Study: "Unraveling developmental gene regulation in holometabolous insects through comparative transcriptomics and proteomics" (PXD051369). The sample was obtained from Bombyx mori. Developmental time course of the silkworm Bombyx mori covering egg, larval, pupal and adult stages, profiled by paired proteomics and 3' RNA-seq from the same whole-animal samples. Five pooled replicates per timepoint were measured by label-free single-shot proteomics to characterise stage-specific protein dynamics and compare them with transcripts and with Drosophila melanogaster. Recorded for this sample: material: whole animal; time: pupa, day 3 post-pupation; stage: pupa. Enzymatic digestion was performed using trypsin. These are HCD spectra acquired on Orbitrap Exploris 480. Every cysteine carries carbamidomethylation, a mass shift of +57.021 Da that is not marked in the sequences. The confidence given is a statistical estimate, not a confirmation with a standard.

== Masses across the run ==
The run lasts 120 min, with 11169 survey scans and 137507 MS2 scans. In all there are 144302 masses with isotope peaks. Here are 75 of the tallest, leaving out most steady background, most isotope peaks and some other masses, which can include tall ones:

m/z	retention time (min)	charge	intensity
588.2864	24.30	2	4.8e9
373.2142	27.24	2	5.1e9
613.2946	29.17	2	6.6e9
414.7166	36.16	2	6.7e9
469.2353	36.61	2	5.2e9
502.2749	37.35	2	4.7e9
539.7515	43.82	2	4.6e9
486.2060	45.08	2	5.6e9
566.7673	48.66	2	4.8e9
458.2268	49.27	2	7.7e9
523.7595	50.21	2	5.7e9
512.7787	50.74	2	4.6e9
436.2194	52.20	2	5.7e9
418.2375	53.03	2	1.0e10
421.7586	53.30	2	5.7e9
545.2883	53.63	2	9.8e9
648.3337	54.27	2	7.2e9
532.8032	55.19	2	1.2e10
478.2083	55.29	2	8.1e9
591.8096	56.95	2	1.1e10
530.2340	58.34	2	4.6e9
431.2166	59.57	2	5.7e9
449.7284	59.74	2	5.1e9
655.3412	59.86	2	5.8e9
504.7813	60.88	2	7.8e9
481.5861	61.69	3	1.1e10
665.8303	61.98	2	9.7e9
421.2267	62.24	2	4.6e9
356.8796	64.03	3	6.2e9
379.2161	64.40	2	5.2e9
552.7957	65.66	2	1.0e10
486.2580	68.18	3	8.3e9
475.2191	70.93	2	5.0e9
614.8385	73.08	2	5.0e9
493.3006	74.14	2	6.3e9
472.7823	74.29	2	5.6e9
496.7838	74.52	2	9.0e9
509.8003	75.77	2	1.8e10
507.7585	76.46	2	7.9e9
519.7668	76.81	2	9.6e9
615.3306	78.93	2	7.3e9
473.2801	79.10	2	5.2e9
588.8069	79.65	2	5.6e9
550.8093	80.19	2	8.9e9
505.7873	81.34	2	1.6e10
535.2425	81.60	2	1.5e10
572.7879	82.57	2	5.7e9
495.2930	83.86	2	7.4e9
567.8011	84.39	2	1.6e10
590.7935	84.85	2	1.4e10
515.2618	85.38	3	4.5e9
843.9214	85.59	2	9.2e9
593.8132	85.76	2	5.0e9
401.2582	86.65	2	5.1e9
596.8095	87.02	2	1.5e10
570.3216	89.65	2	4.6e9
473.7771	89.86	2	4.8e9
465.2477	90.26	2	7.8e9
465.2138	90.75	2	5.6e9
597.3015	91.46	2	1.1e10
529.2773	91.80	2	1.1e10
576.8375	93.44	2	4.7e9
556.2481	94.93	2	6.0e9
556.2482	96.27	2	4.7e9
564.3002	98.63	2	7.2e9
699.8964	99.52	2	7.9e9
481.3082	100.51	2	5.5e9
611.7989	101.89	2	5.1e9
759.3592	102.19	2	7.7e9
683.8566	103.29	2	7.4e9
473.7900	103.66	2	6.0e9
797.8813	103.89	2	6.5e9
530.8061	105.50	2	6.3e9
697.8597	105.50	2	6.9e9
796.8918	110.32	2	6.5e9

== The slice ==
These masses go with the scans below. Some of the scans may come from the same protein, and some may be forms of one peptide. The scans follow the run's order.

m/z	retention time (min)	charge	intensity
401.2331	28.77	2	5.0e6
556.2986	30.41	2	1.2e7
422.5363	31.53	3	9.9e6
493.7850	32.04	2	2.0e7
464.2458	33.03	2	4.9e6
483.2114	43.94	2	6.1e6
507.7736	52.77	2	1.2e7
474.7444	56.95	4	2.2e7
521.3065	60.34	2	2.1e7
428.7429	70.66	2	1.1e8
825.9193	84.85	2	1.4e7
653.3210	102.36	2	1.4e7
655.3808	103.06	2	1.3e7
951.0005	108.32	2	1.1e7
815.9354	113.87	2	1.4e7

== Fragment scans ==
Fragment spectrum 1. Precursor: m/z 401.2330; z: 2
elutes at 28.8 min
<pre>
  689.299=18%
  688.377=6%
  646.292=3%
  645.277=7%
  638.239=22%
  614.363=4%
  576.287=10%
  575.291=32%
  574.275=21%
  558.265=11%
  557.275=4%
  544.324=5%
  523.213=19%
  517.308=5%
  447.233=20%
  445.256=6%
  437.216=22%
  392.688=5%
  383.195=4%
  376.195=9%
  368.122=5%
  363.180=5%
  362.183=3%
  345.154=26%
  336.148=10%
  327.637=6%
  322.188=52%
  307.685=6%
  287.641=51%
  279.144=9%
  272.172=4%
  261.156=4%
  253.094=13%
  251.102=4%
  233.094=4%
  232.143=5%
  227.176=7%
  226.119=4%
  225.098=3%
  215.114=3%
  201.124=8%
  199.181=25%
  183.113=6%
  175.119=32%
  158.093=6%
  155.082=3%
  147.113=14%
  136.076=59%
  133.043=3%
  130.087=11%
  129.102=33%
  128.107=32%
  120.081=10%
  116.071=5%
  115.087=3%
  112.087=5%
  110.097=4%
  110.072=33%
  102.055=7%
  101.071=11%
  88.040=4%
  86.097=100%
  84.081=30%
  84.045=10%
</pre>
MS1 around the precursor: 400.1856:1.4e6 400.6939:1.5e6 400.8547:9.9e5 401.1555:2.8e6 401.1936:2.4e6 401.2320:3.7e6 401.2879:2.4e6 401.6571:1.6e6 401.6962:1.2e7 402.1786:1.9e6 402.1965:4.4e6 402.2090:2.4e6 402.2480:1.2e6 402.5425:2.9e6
Possible sequences:
- LLQASGGR (98%)
Protein: Xylulose kinase (A0A8R2AH40)
Interpreted peaks:
175.119 → y1 +R
232.143 → y2 +G
376.195 → y4 +SG
447.233 → y5 +A
575.291 → y6 +Q
688.377 → y7 +L
227.176 → b2 +LL
158.093 → y1-NH3
215.114 → y2-NH3
558.265 → y6-NH3
279.144 → y6-H2O++
199.181 → a2
84.045 → imm(Q-NH3)
86.097 → imm(L/I)
101.071 → imm(Q)
112.087 → imm(R-NH3)

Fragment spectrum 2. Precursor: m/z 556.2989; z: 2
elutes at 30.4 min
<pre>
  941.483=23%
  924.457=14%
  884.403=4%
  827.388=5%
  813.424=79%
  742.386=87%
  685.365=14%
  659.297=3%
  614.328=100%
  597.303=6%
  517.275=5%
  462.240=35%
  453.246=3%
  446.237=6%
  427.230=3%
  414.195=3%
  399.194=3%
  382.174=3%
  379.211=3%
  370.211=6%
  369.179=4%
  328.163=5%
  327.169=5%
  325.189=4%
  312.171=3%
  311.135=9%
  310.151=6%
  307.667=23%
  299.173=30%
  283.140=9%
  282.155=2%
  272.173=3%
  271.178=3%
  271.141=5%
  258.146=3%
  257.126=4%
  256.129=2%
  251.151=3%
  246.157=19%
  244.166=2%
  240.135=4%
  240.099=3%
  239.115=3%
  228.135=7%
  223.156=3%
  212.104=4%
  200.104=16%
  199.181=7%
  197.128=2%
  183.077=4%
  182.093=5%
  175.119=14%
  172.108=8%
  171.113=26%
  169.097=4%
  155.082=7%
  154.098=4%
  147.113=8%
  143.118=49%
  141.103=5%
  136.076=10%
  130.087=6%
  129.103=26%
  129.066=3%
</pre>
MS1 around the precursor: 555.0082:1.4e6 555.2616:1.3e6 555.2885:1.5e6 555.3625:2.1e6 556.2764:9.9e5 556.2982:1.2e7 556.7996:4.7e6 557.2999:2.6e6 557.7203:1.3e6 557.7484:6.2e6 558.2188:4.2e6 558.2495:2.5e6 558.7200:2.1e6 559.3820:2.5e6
Possible sequences:
- AVQAGAPAAEAR (99%)
Protein: Xylulose kinase (A0A8R2AH40)
Interpreted peaks:
175.119 → y1 +R
246.157 → y2 +A
446.237 → y4 +AE
517.275 → y5 +A
614.328 → y6 +P
307.667 → y6++
685.365 → y7 +A
742.386 → y8 +G
813.424 → y9 +A
941.483 → y10 +Q
171.113 → b2 +AV
299.173 → b3 +Q
370.211 → b4 +A
427.230 → b5 +G
597.303 → y6-NH3
924.457 → y10-NH3
462.240 → y10-H2O++
143.118 → a2
271.178 → a3
129.066 → internal-AG
141.103 → internal-AP-CO
169.097 → internal-AP
172.108 → internal-QA-CO
200.104 → internal-QA
228.135 → internal-VQ
240.135 → internal-APA
257.126 → internal-QAG
328.163 → internal-QAGA
369.179 → internal-PAAE

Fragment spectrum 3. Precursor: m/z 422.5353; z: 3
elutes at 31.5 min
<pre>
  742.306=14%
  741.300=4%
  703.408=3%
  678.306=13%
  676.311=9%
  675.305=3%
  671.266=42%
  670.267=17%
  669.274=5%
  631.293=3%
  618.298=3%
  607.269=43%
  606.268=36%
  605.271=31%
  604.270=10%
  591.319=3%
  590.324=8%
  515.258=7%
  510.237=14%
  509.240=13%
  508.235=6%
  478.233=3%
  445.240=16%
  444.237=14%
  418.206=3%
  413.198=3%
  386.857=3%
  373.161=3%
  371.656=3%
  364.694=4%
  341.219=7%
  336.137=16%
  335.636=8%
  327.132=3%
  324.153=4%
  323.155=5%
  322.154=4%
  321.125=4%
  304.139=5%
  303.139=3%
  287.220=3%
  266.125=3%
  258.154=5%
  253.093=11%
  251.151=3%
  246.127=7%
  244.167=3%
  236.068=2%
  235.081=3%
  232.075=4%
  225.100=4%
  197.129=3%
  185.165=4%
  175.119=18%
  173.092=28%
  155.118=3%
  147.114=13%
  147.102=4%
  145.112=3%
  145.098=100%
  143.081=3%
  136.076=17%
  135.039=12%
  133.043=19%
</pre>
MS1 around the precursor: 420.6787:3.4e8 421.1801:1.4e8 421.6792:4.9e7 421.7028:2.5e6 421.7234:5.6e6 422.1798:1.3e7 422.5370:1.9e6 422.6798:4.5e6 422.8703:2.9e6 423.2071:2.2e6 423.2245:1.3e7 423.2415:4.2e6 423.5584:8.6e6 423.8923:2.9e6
Possible sequences: unidentified

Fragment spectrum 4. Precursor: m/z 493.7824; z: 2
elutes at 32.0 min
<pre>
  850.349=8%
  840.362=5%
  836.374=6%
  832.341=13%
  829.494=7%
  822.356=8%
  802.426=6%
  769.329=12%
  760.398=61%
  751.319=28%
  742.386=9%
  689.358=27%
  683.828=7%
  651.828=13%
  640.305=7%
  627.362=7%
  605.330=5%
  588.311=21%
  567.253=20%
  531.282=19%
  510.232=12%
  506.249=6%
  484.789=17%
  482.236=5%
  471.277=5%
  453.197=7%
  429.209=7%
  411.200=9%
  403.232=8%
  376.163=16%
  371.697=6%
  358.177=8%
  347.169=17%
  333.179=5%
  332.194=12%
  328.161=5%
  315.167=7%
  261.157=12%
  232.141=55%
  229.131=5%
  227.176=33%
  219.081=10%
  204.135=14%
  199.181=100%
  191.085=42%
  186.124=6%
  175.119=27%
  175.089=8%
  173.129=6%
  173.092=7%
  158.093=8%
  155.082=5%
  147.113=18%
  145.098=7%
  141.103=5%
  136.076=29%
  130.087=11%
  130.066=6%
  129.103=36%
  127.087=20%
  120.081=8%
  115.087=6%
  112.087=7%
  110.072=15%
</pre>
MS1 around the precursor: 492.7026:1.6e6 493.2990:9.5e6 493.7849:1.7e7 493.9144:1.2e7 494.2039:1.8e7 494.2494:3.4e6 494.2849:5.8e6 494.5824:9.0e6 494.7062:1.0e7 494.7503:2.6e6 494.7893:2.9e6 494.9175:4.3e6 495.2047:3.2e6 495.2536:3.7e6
Possible sequences:
- LIATGGAAANK (90%)
Protein: Xylulose kinase (A0A8R2AH40)
Interpreted peaks:
147.113 → y1 +K
261.157 → y2 +N
332.194 → y3 +A
403.232 → y4 +A
588.311 → y7 +GGA
689.358 → y8 +T
760.398 → y9 +A
227.176 → b2 +LI
129.103 → y1-H2O
130.087 → y1-NH3
315.167 → y3-NH3
742.386 → y9-H2O
371.697 → y9-H2O++
199.181 → a2
328.161 → internal-AAAN

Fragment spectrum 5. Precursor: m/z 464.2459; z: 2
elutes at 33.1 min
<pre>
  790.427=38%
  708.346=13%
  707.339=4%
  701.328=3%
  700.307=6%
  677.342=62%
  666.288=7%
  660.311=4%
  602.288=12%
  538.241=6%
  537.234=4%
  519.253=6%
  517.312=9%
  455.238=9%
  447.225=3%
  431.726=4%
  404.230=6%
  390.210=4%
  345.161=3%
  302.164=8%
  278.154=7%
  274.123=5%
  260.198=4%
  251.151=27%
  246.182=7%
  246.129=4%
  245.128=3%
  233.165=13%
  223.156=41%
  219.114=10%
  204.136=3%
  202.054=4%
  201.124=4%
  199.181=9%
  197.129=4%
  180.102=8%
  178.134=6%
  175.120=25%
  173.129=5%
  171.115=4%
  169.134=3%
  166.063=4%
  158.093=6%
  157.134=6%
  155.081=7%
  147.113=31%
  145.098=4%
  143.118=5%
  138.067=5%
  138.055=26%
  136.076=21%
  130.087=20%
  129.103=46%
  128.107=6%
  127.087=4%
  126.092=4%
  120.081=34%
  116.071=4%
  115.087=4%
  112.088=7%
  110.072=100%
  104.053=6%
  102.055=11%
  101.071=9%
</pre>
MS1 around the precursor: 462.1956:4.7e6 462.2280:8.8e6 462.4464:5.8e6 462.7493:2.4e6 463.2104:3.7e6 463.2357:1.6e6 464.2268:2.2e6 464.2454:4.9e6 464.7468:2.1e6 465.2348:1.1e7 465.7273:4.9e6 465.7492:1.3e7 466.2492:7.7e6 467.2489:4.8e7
Possible sequences:
- HLCIAASR (99%)
Protein: Hyccin (A0A8R2LYA4)
Interpreted peaks:
175.120 → y1 +R
404.230 → y4 +AAS
517.312 → y5 +I
677.342 → y6 +C
790.427 → y7 +L
251.151 → b2 +HL
158.093 → y1-NH3
245.128 → y2-NH3
660.311 → y6-NH3
223.156 → a2
455.238 → precursor-H2O++
246.129 → internal-LC-CO
274.123 → internal-LC
345.161 → internal-CIA
110.072 → imm(H)
112.088 → imm(R-NH3)

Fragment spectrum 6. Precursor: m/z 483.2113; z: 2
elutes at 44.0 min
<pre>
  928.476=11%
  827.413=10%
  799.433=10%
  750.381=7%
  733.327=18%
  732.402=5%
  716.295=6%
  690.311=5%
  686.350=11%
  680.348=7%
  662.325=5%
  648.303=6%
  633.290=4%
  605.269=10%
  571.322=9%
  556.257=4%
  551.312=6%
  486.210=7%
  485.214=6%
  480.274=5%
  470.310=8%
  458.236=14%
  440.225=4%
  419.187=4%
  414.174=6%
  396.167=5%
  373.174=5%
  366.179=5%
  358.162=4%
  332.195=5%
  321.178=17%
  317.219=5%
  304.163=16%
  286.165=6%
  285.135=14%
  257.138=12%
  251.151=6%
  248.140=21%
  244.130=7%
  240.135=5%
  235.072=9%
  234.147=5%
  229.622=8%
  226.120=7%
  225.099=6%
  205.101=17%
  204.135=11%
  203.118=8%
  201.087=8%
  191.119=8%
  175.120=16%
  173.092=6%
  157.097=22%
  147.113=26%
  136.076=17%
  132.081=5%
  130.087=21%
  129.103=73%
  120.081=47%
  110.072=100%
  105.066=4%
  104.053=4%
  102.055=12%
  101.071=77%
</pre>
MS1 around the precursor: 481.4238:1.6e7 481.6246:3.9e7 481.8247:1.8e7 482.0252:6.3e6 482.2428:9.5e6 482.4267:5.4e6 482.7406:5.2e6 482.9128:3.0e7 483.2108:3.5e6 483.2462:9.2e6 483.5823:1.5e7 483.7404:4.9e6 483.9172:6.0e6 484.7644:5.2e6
Possible sequences:
- TMQWDER (90%)
Protein: Xylulose kinase (A0A8R2AH40)
Interpreted peaks:
175.120 → y1 +R
304.163 → y2 +E
419.187 → y3 +D
605.269 → y4 +W
733.327 → y5 +Q
716.295 → y5-NH3
358.162 → y5-H2O++
205.101 → a2
101.071 → imm(Q)
102.055 → imm(E)
104.053 → imm(M)

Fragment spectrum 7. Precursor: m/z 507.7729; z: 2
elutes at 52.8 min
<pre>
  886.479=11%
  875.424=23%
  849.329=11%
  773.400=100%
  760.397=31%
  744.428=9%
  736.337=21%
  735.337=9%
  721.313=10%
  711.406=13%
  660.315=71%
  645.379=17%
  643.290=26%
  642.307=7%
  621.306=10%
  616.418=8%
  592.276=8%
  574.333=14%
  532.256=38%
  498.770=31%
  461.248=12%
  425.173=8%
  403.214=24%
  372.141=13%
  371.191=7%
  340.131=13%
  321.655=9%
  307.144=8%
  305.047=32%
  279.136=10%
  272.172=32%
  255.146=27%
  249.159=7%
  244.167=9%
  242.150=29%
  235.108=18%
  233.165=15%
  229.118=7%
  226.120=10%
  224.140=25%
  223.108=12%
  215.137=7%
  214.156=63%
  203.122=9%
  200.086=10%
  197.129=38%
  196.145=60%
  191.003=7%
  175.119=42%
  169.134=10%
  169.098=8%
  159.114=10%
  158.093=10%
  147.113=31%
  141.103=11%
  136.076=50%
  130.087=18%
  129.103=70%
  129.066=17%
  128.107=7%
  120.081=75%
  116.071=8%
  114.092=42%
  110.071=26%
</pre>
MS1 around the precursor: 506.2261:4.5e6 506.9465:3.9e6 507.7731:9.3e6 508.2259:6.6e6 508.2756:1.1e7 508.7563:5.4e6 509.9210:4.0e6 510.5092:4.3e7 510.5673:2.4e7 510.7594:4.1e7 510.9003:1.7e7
Possible sequences:
- QIIQEMPR (99%)
Protein: Xylulose kinase (A0A8R2AH40)
Interpreted peaks:
175.119 → y1 +R
272.172 → y2 +P
403.214 → y3 +M
532.256 → y4 +E
660.315 → y5 +Q
773.400 → y6 +I
886.479 → y7 +I
242.150 → b2 +QI
158.093 → y1-NH3
255.146 → y2-NH3
642.307 → y5-H2O
643.290 → y5-NH3
321.655 → y5-H2O++
224.140 → b2-H2O
214.156 → a2
498.770 → precursor-H2O++
371.191 → internal-IQE

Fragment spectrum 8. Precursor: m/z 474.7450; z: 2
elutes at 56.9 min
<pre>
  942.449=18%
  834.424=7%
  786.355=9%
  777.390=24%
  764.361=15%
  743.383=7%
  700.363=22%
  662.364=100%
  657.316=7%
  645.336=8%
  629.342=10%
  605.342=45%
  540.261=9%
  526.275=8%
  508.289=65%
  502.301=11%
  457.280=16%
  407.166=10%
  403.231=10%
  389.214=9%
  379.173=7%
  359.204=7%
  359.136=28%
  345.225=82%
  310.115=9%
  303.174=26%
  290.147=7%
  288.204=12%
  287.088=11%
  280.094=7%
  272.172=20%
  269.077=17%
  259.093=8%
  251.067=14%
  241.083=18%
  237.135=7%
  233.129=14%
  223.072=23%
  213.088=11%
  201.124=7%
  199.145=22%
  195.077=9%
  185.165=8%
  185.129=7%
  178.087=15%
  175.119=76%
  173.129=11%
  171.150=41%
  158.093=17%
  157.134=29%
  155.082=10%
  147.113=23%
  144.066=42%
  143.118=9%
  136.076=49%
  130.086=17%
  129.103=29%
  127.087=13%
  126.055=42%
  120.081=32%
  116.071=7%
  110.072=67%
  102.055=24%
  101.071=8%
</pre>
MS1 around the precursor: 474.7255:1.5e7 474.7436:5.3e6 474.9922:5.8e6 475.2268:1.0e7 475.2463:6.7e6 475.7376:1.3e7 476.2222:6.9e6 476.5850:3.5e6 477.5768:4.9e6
Possible sequences:
- ALDM(ox)VLDR (85%)
- another sequence or form (15%)
Protein: Xylulose kinase (A0A8R2AH40)
Interpreted peaks:
175.119 → y1 +R
290.147 → y2 +D
403.231 → y3 +L
502.301 → y4 +V
764.361 → y6 +DM(ox)
185.129 → b2 +AL
158.093 → y1-NH3
700.363 → y6-CH4SO
157.134 → a2

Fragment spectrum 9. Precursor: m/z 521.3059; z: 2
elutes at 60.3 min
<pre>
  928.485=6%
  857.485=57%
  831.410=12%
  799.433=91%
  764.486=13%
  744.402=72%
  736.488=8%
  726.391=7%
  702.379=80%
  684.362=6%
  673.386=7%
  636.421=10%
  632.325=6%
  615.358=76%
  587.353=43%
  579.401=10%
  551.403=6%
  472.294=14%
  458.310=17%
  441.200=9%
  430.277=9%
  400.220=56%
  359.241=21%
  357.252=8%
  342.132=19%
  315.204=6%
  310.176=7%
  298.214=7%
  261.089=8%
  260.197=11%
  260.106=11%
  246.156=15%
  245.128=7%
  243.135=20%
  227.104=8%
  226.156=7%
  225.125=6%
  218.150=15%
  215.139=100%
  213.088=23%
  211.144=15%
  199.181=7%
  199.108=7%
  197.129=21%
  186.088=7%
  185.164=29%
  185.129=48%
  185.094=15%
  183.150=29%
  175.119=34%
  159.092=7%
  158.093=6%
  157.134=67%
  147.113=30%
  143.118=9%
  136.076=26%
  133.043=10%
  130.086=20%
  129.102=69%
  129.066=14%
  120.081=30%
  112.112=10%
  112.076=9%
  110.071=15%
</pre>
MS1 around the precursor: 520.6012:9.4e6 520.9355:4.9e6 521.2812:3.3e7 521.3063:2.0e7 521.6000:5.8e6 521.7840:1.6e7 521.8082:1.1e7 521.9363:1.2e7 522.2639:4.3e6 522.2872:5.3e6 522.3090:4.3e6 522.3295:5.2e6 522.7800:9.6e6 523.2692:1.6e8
Possible sequences:
- ALLEGQALAR (99%)
Protein: Xylulose kinase (A0A8R2AH40)
Interpreted peaks:
175.119 → y1 +R
246.156 → y2 +A
359.241 → y3 +L
430.277 → y4 +A
615.358 → y6 +GQ
744.402 → y7 +E
857.485 → y8 +L
185.129 → b2 +AL
298.214 → b3 +L
158.093 → y1-NH3
726.391 → y7-H2O
157.134 → a2

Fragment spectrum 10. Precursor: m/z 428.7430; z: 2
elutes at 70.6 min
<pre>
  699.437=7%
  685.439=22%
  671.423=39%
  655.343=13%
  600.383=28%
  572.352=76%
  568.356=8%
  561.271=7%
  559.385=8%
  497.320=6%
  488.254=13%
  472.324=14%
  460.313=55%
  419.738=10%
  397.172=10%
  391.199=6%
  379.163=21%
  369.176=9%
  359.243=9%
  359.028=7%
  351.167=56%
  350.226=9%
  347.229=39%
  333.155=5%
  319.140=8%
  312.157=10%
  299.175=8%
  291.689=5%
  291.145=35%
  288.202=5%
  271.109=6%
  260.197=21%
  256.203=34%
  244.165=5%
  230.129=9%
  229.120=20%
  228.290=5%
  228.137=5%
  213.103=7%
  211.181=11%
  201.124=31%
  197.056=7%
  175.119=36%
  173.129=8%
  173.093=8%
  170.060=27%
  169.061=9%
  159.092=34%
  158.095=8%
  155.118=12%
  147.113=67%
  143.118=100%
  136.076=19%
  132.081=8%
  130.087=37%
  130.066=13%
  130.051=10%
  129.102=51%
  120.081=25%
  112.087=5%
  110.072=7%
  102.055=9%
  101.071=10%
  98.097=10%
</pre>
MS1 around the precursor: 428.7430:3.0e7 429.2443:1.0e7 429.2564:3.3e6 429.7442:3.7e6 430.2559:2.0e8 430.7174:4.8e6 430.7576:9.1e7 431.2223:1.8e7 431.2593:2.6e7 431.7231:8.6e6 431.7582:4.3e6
Possible sequences: unassigned

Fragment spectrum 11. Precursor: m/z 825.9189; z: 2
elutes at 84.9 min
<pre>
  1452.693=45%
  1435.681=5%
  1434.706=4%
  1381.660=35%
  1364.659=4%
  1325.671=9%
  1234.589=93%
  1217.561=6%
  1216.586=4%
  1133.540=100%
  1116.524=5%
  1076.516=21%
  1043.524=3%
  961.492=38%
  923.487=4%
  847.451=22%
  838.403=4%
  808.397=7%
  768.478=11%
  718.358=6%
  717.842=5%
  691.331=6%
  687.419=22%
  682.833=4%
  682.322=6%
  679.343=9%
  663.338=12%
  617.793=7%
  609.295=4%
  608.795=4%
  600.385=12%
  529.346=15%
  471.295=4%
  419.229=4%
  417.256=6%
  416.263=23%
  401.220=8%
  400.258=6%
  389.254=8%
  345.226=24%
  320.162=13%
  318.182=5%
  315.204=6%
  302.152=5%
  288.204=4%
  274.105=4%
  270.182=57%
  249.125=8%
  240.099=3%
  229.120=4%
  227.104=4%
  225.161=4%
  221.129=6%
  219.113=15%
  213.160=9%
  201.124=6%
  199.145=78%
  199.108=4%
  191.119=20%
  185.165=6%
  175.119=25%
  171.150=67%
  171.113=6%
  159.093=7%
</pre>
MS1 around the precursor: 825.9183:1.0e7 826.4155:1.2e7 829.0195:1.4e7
Possible sequences:
- VVAFTGDNCSALAGLR (99%)
Protein: Xylulose kinase (A0A8R2AH40)
Interpreted peaks:
175.119 → y1 +R
288.204 → y2 +L
345.226 → y3 +G
416.263 → y4 +A
529.346 → y5 +L
600.385 → y6 +A
687.419 → y7 +S
847.451 → y8 +C
961.492 → y9 +N
1076.516 → y10 +D
1133.540 → y11 +G
1234.589 → y12 +T
617.793 → y12++
1381.660 → y13 +F
691.331 → y13++
1452.693 → y14 +A
199.145 → b2 +VV
270.182 → b3 +A
1116.524 → y11-NH3
1216.586 → y12-H2O
608.795 → y12-H2O++
682.322 → y13-H2O++
1435.681 → y14-NH3
717.842 → y14-H2O++
1217.561 → b12-H2O
171.150 → a2
171.113 → internal-VA
191.119 → internal-AF-CO
219.113 → internal-AF
221.129 → internal-FT-CO
249.125 → internal-FT
274.105 → internal-TGD
302.152 → internal-AFT-H2O
318.182 → internal-VAF
320.162 → internal-AFT
419.229 → internal-VAFT
609.295 → y12-H2O++ isotope

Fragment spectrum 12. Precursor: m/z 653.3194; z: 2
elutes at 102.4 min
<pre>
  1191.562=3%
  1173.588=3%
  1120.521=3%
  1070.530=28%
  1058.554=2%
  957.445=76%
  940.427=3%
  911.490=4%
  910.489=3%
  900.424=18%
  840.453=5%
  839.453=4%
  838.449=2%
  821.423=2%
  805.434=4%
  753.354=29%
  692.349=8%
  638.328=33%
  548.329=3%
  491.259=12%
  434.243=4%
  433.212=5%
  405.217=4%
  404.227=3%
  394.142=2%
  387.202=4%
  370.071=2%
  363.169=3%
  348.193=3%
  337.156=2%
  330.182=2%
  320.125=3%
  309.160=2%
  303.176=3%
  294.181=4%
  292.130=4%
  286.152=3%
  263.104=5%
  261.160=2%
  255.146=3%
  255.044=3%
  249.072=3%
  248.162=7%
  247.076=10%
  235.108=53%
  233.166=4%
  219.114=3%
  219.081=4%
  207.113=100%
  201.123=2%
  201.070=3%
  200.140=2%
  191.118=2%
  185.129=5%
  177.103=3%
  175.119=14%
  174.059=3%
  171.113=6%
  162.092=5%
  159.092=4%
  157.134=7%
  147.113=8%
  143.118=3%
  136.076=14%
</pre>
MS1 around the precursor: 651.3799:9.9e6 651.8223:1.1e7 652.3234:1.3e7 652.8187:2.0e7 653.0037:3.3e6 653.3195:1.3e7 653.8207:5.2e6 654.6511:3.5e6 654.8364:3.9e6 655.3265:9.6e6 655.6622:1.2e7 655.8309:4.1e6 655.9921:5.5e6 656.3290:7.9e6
Possible sequences:
- SFLGFDFSTQR via the M+1 peak (99%)
Protein: Xylulose kinase (A0A8R2AH40)
Interpreted peaks:
175.119 → y1 +R
303.176 → y2 +Q
404.227 → y3 +T
491.259 → y4 +S
638.328 → y5 +F
753.354 → y6 +D
900.424 → y7 +F
957.445 → y8 +G
1070.530 → y9 +L
235.108 → b2 +SF
348.193 → b3 +L
405.217 → b4 +G
286.152 → y2-NH3
940.427 → y8-NH3
330.182 → b3-H2O
387.202 → b4-H2O
207.113 → a2
143.118 → internal-LG-CO
171.113 → internal-LG
233.166 → internal-FL-CO
261.160 → internal-FL
263.104 → internal-FD
320.125 → internal-GFD
433.212 → internal-LGFD

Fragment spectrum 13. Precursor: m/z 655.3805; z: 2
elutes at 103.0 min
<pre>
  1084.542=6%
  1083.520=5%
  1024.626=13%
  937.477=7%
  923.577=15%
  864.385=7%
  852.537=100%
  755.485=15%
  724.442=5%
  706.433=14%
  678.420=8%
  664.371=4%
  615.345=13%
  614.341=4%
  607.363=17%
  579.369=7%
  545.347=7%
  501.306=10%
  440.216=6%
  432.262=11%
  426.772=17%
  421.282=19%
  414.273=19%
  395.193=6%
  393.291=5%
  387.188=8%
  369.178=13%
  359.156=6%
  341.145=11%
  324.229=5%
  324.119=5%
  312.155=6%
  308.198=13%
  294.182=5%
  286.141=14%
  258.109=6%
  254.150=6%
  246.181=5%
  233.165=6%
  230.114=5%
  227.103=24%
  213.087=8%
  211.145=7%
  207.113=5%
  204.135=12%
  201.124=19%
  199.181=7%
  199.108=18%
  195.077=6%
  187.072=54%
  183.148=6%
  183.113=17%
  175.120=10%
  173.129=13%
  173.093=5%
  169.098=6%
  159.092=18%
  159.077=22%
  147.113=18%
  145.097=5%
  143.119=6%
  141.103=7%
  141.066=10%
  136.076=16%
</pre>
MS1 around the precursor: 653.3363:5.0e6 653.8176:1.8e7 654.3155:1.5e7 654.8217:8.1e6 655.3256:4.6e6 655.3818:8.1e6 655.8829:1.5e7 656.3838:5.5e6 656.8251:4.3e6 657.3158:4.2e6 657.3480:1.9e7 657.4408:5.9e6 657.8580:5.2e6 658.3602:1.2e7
Possible sequences:
- GEVTAPPLLWVK (99%)
Protein: Xylulose kinase (A0A8R2AH40)
Interpreted peaks:
147.113 → y1 +K
246.181 → y2 +V
432.262 → y3 +W
545.347 → y4 +L
755.485 → y6 +PL
852.537 → y7 +P
426.772 → y7++
923.577 → y8 +A
1024.626 → y9 +T
187.072 → b2 +GE
286.141 → b3 +V
387.188 → b4 +T
369.178 → b4-H2O
440.216 → b5-H2O
159.077 → a2
141.103 → internal-AP-CO
145.097 → internal-TA-CO
169.098 → internal-AP
173.093 → internal-TA
173.129 → internal-VT-CO
183.113 → internal-VT-H2O
183.148 → internal-PL-CO
201.124 → internal-VT
211.145 → internal-PL
308.198 → internal-PPL
324.229 → internal-PLL
421.282 → internal-PPLL
607.363 → internal-PPLLW
706.433 → internal-PPLLWV
159.092 → imm(W)

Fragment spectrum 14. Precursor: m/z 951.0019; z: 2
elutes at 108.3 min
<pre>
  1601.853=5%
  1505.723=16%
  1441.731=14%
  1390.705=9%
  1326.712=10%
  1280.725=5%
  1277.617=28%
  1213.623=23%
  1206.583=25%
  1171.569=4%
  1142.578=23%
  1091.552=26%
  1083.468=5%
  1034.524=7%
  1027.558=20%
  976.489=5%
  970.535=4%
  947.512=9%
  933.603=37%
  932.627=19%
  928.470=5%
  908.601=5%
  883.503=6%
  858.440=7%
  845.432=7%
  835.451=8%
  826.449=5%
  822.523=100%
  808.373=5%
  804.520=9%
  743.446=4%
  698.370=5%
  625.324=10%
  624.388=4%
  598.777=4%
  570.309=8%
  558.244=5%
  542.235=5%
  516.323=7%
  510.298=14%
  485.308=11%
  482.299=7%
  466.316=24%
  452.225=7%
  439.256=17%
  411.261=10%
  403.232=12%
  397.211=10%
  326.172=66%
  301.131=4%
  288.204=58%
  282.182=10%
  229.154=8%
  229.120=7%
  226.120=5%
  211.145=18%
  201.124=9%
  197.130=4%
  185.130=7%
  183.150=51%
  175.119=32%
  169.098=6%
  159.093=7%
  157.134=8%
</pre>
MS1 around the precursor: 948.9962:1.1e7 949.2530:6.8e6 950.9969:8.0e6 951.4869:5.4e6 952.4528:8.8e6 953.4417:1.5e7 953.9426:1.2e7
Possible sequences:
- IAPIDLADGSGM(ox)NLLDIR via the M+1 peak (99%)
Protein: Xylulose kinase (A0A8R2AH40)
Interpreted peaks:
175.119 → y1 +R
288.204 → y2 +I
403.232 → y3 +D
516.323 → y4 +L
743.446 → y6 +NL
947.512 → y8 +GM(ox)
1034.524 → y9 +S
1091.552 → y10 +G
1206.583 → y11 +D
1277.617 → y12 +A
1390.705 → y13 +L
1505.723 → y14 +D
858.440 → y16++ +PI
185.130 → b2 +IA
282.182 → b3 +P
510.298 → b5 +ID
883.503 → y8-CH4SO
970.535 → y9-CH4SO
1027.558 → y10-CH4SO
1142.578 → y11-CH4SO
1213.623 → y12-CH4SO
1326.712 → y13-CH4SO
1441.731 → y14-CH4SO
157.134 → a2
482.299 → a5
326.172 → internal-PID
397.211 → internal-APID
439.256 → internal-PIDL
625.324 → internal-PIDLAD

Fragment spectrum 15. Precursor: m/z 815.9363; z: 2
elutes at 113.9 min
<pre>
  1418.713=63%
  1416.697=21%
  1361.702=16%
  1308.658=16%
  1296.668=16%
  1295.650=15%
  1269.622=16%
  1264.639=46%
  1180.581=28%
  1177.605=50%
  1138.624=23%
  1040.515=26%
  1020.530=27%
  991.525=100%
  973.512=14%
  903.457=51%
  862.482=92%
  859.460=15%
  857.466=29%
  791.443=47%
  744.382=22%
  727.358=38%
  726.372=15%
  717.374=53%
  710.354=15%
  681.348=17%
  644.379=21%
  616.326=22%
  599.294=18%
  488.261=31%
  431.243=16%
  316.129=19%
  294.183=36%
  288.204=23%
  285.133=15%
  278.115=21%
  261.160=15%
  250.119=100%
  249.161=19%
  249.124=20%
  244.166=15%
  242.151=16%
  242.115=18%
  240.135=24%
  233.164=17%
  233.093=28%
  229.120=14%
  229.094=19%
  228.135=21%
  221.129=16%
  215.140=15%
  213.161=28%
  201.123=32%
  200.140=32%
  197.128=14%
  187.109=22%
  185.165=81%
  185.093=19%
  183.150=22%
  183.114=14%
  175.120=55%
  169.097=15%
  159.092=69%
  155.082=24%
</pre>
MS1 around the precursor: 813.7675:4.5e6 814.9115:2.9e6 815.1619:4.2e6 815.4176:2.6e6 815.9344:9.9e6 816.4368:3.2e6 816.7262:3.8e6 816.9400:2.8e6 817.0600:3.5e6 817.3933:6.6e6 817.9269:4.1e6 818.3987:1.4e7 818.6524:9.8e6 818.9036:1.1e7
Possible sequences:
- LVGPSWEAFNELLR (99%)
Protein: Xylulose kinase (A0A8R2AH40)
Interpreted peaks:
175.120 → y1 +R
288.204 → y2 +L
644.379 → y5 +NEL
791.443 → y6 +F
862.482 → y7 +A
991.525 → y8 +E
1177.605 → y9 +W
1264.639 → y10 +S
1361.702 → y11 +P
681.348 → y11++
1418.713 → y12 +G
213.161 → b2 +LV
973.512 → y8-H2O
185.165 → a2
242.115 → internal-GPS
159.092 → imm(W)

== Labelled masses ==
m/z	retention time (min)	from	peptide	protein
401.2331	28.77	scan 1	LLQASGGR	Xylulose kinase (A0A8R2AH40)
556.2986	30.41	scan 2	AVQAGAPAAEAR	Xylulose kinase (A0A8R2AH40)
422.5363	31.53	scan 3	no label	-
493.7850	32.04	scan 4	LIATGGAAANK	Xylulose kinase (A0A8R2AH40)
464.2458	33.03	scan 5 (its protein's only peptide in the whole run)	HLCIAASR	Hyccin (A0A8R2LYA4) (rests on one peptide)
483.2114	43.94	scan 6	TMQWDER	Xylulose kinase (A0A8R2AH40)
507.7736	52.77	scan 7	QIIQEMPR	Xylulose kinase (A0A8R2AH40)
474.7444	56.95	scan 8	ALDM(ox)VLDR	Xylulose kinase (A0A8R2AH40)
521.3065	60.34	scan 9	ALLEGQALAR	Xylulose kinase (A0A8R2AH40)
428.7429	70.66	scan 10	no label	-
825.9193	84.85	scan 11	VVAFTGDNCSALAGLR	Xylulose kinase (A0A8R2AH40)
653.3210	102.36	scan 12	SFLGFDFSTQR via the M+1 peak	Xylulose kinase (A0A8R2AH40)
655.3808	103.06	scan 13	GEVTAPPLLWVK	Xylulose kinase (A0A8R2AH40)
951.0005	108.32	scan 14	IAPIDLADGSGM(ox)NLLDIR via the M+1 peak	Xylulose kinase (A0A8R2AH40)
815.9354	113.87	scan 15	LVGPSWEAFNELLR	Xylulose kinase (A0A8R2AH40)

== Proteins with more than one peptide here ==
- Scans 1, 2, 4, 6, 7, 8, 9, 11, 12, 13, 14 and 15: 12 peptides of Xylulose kinase (A0A8R2AH40). These scans cover residues 9-19, 58-77, 206-230, 273-288, 349-362, 390-419, 436-446 and 520-527 of its 529 residues.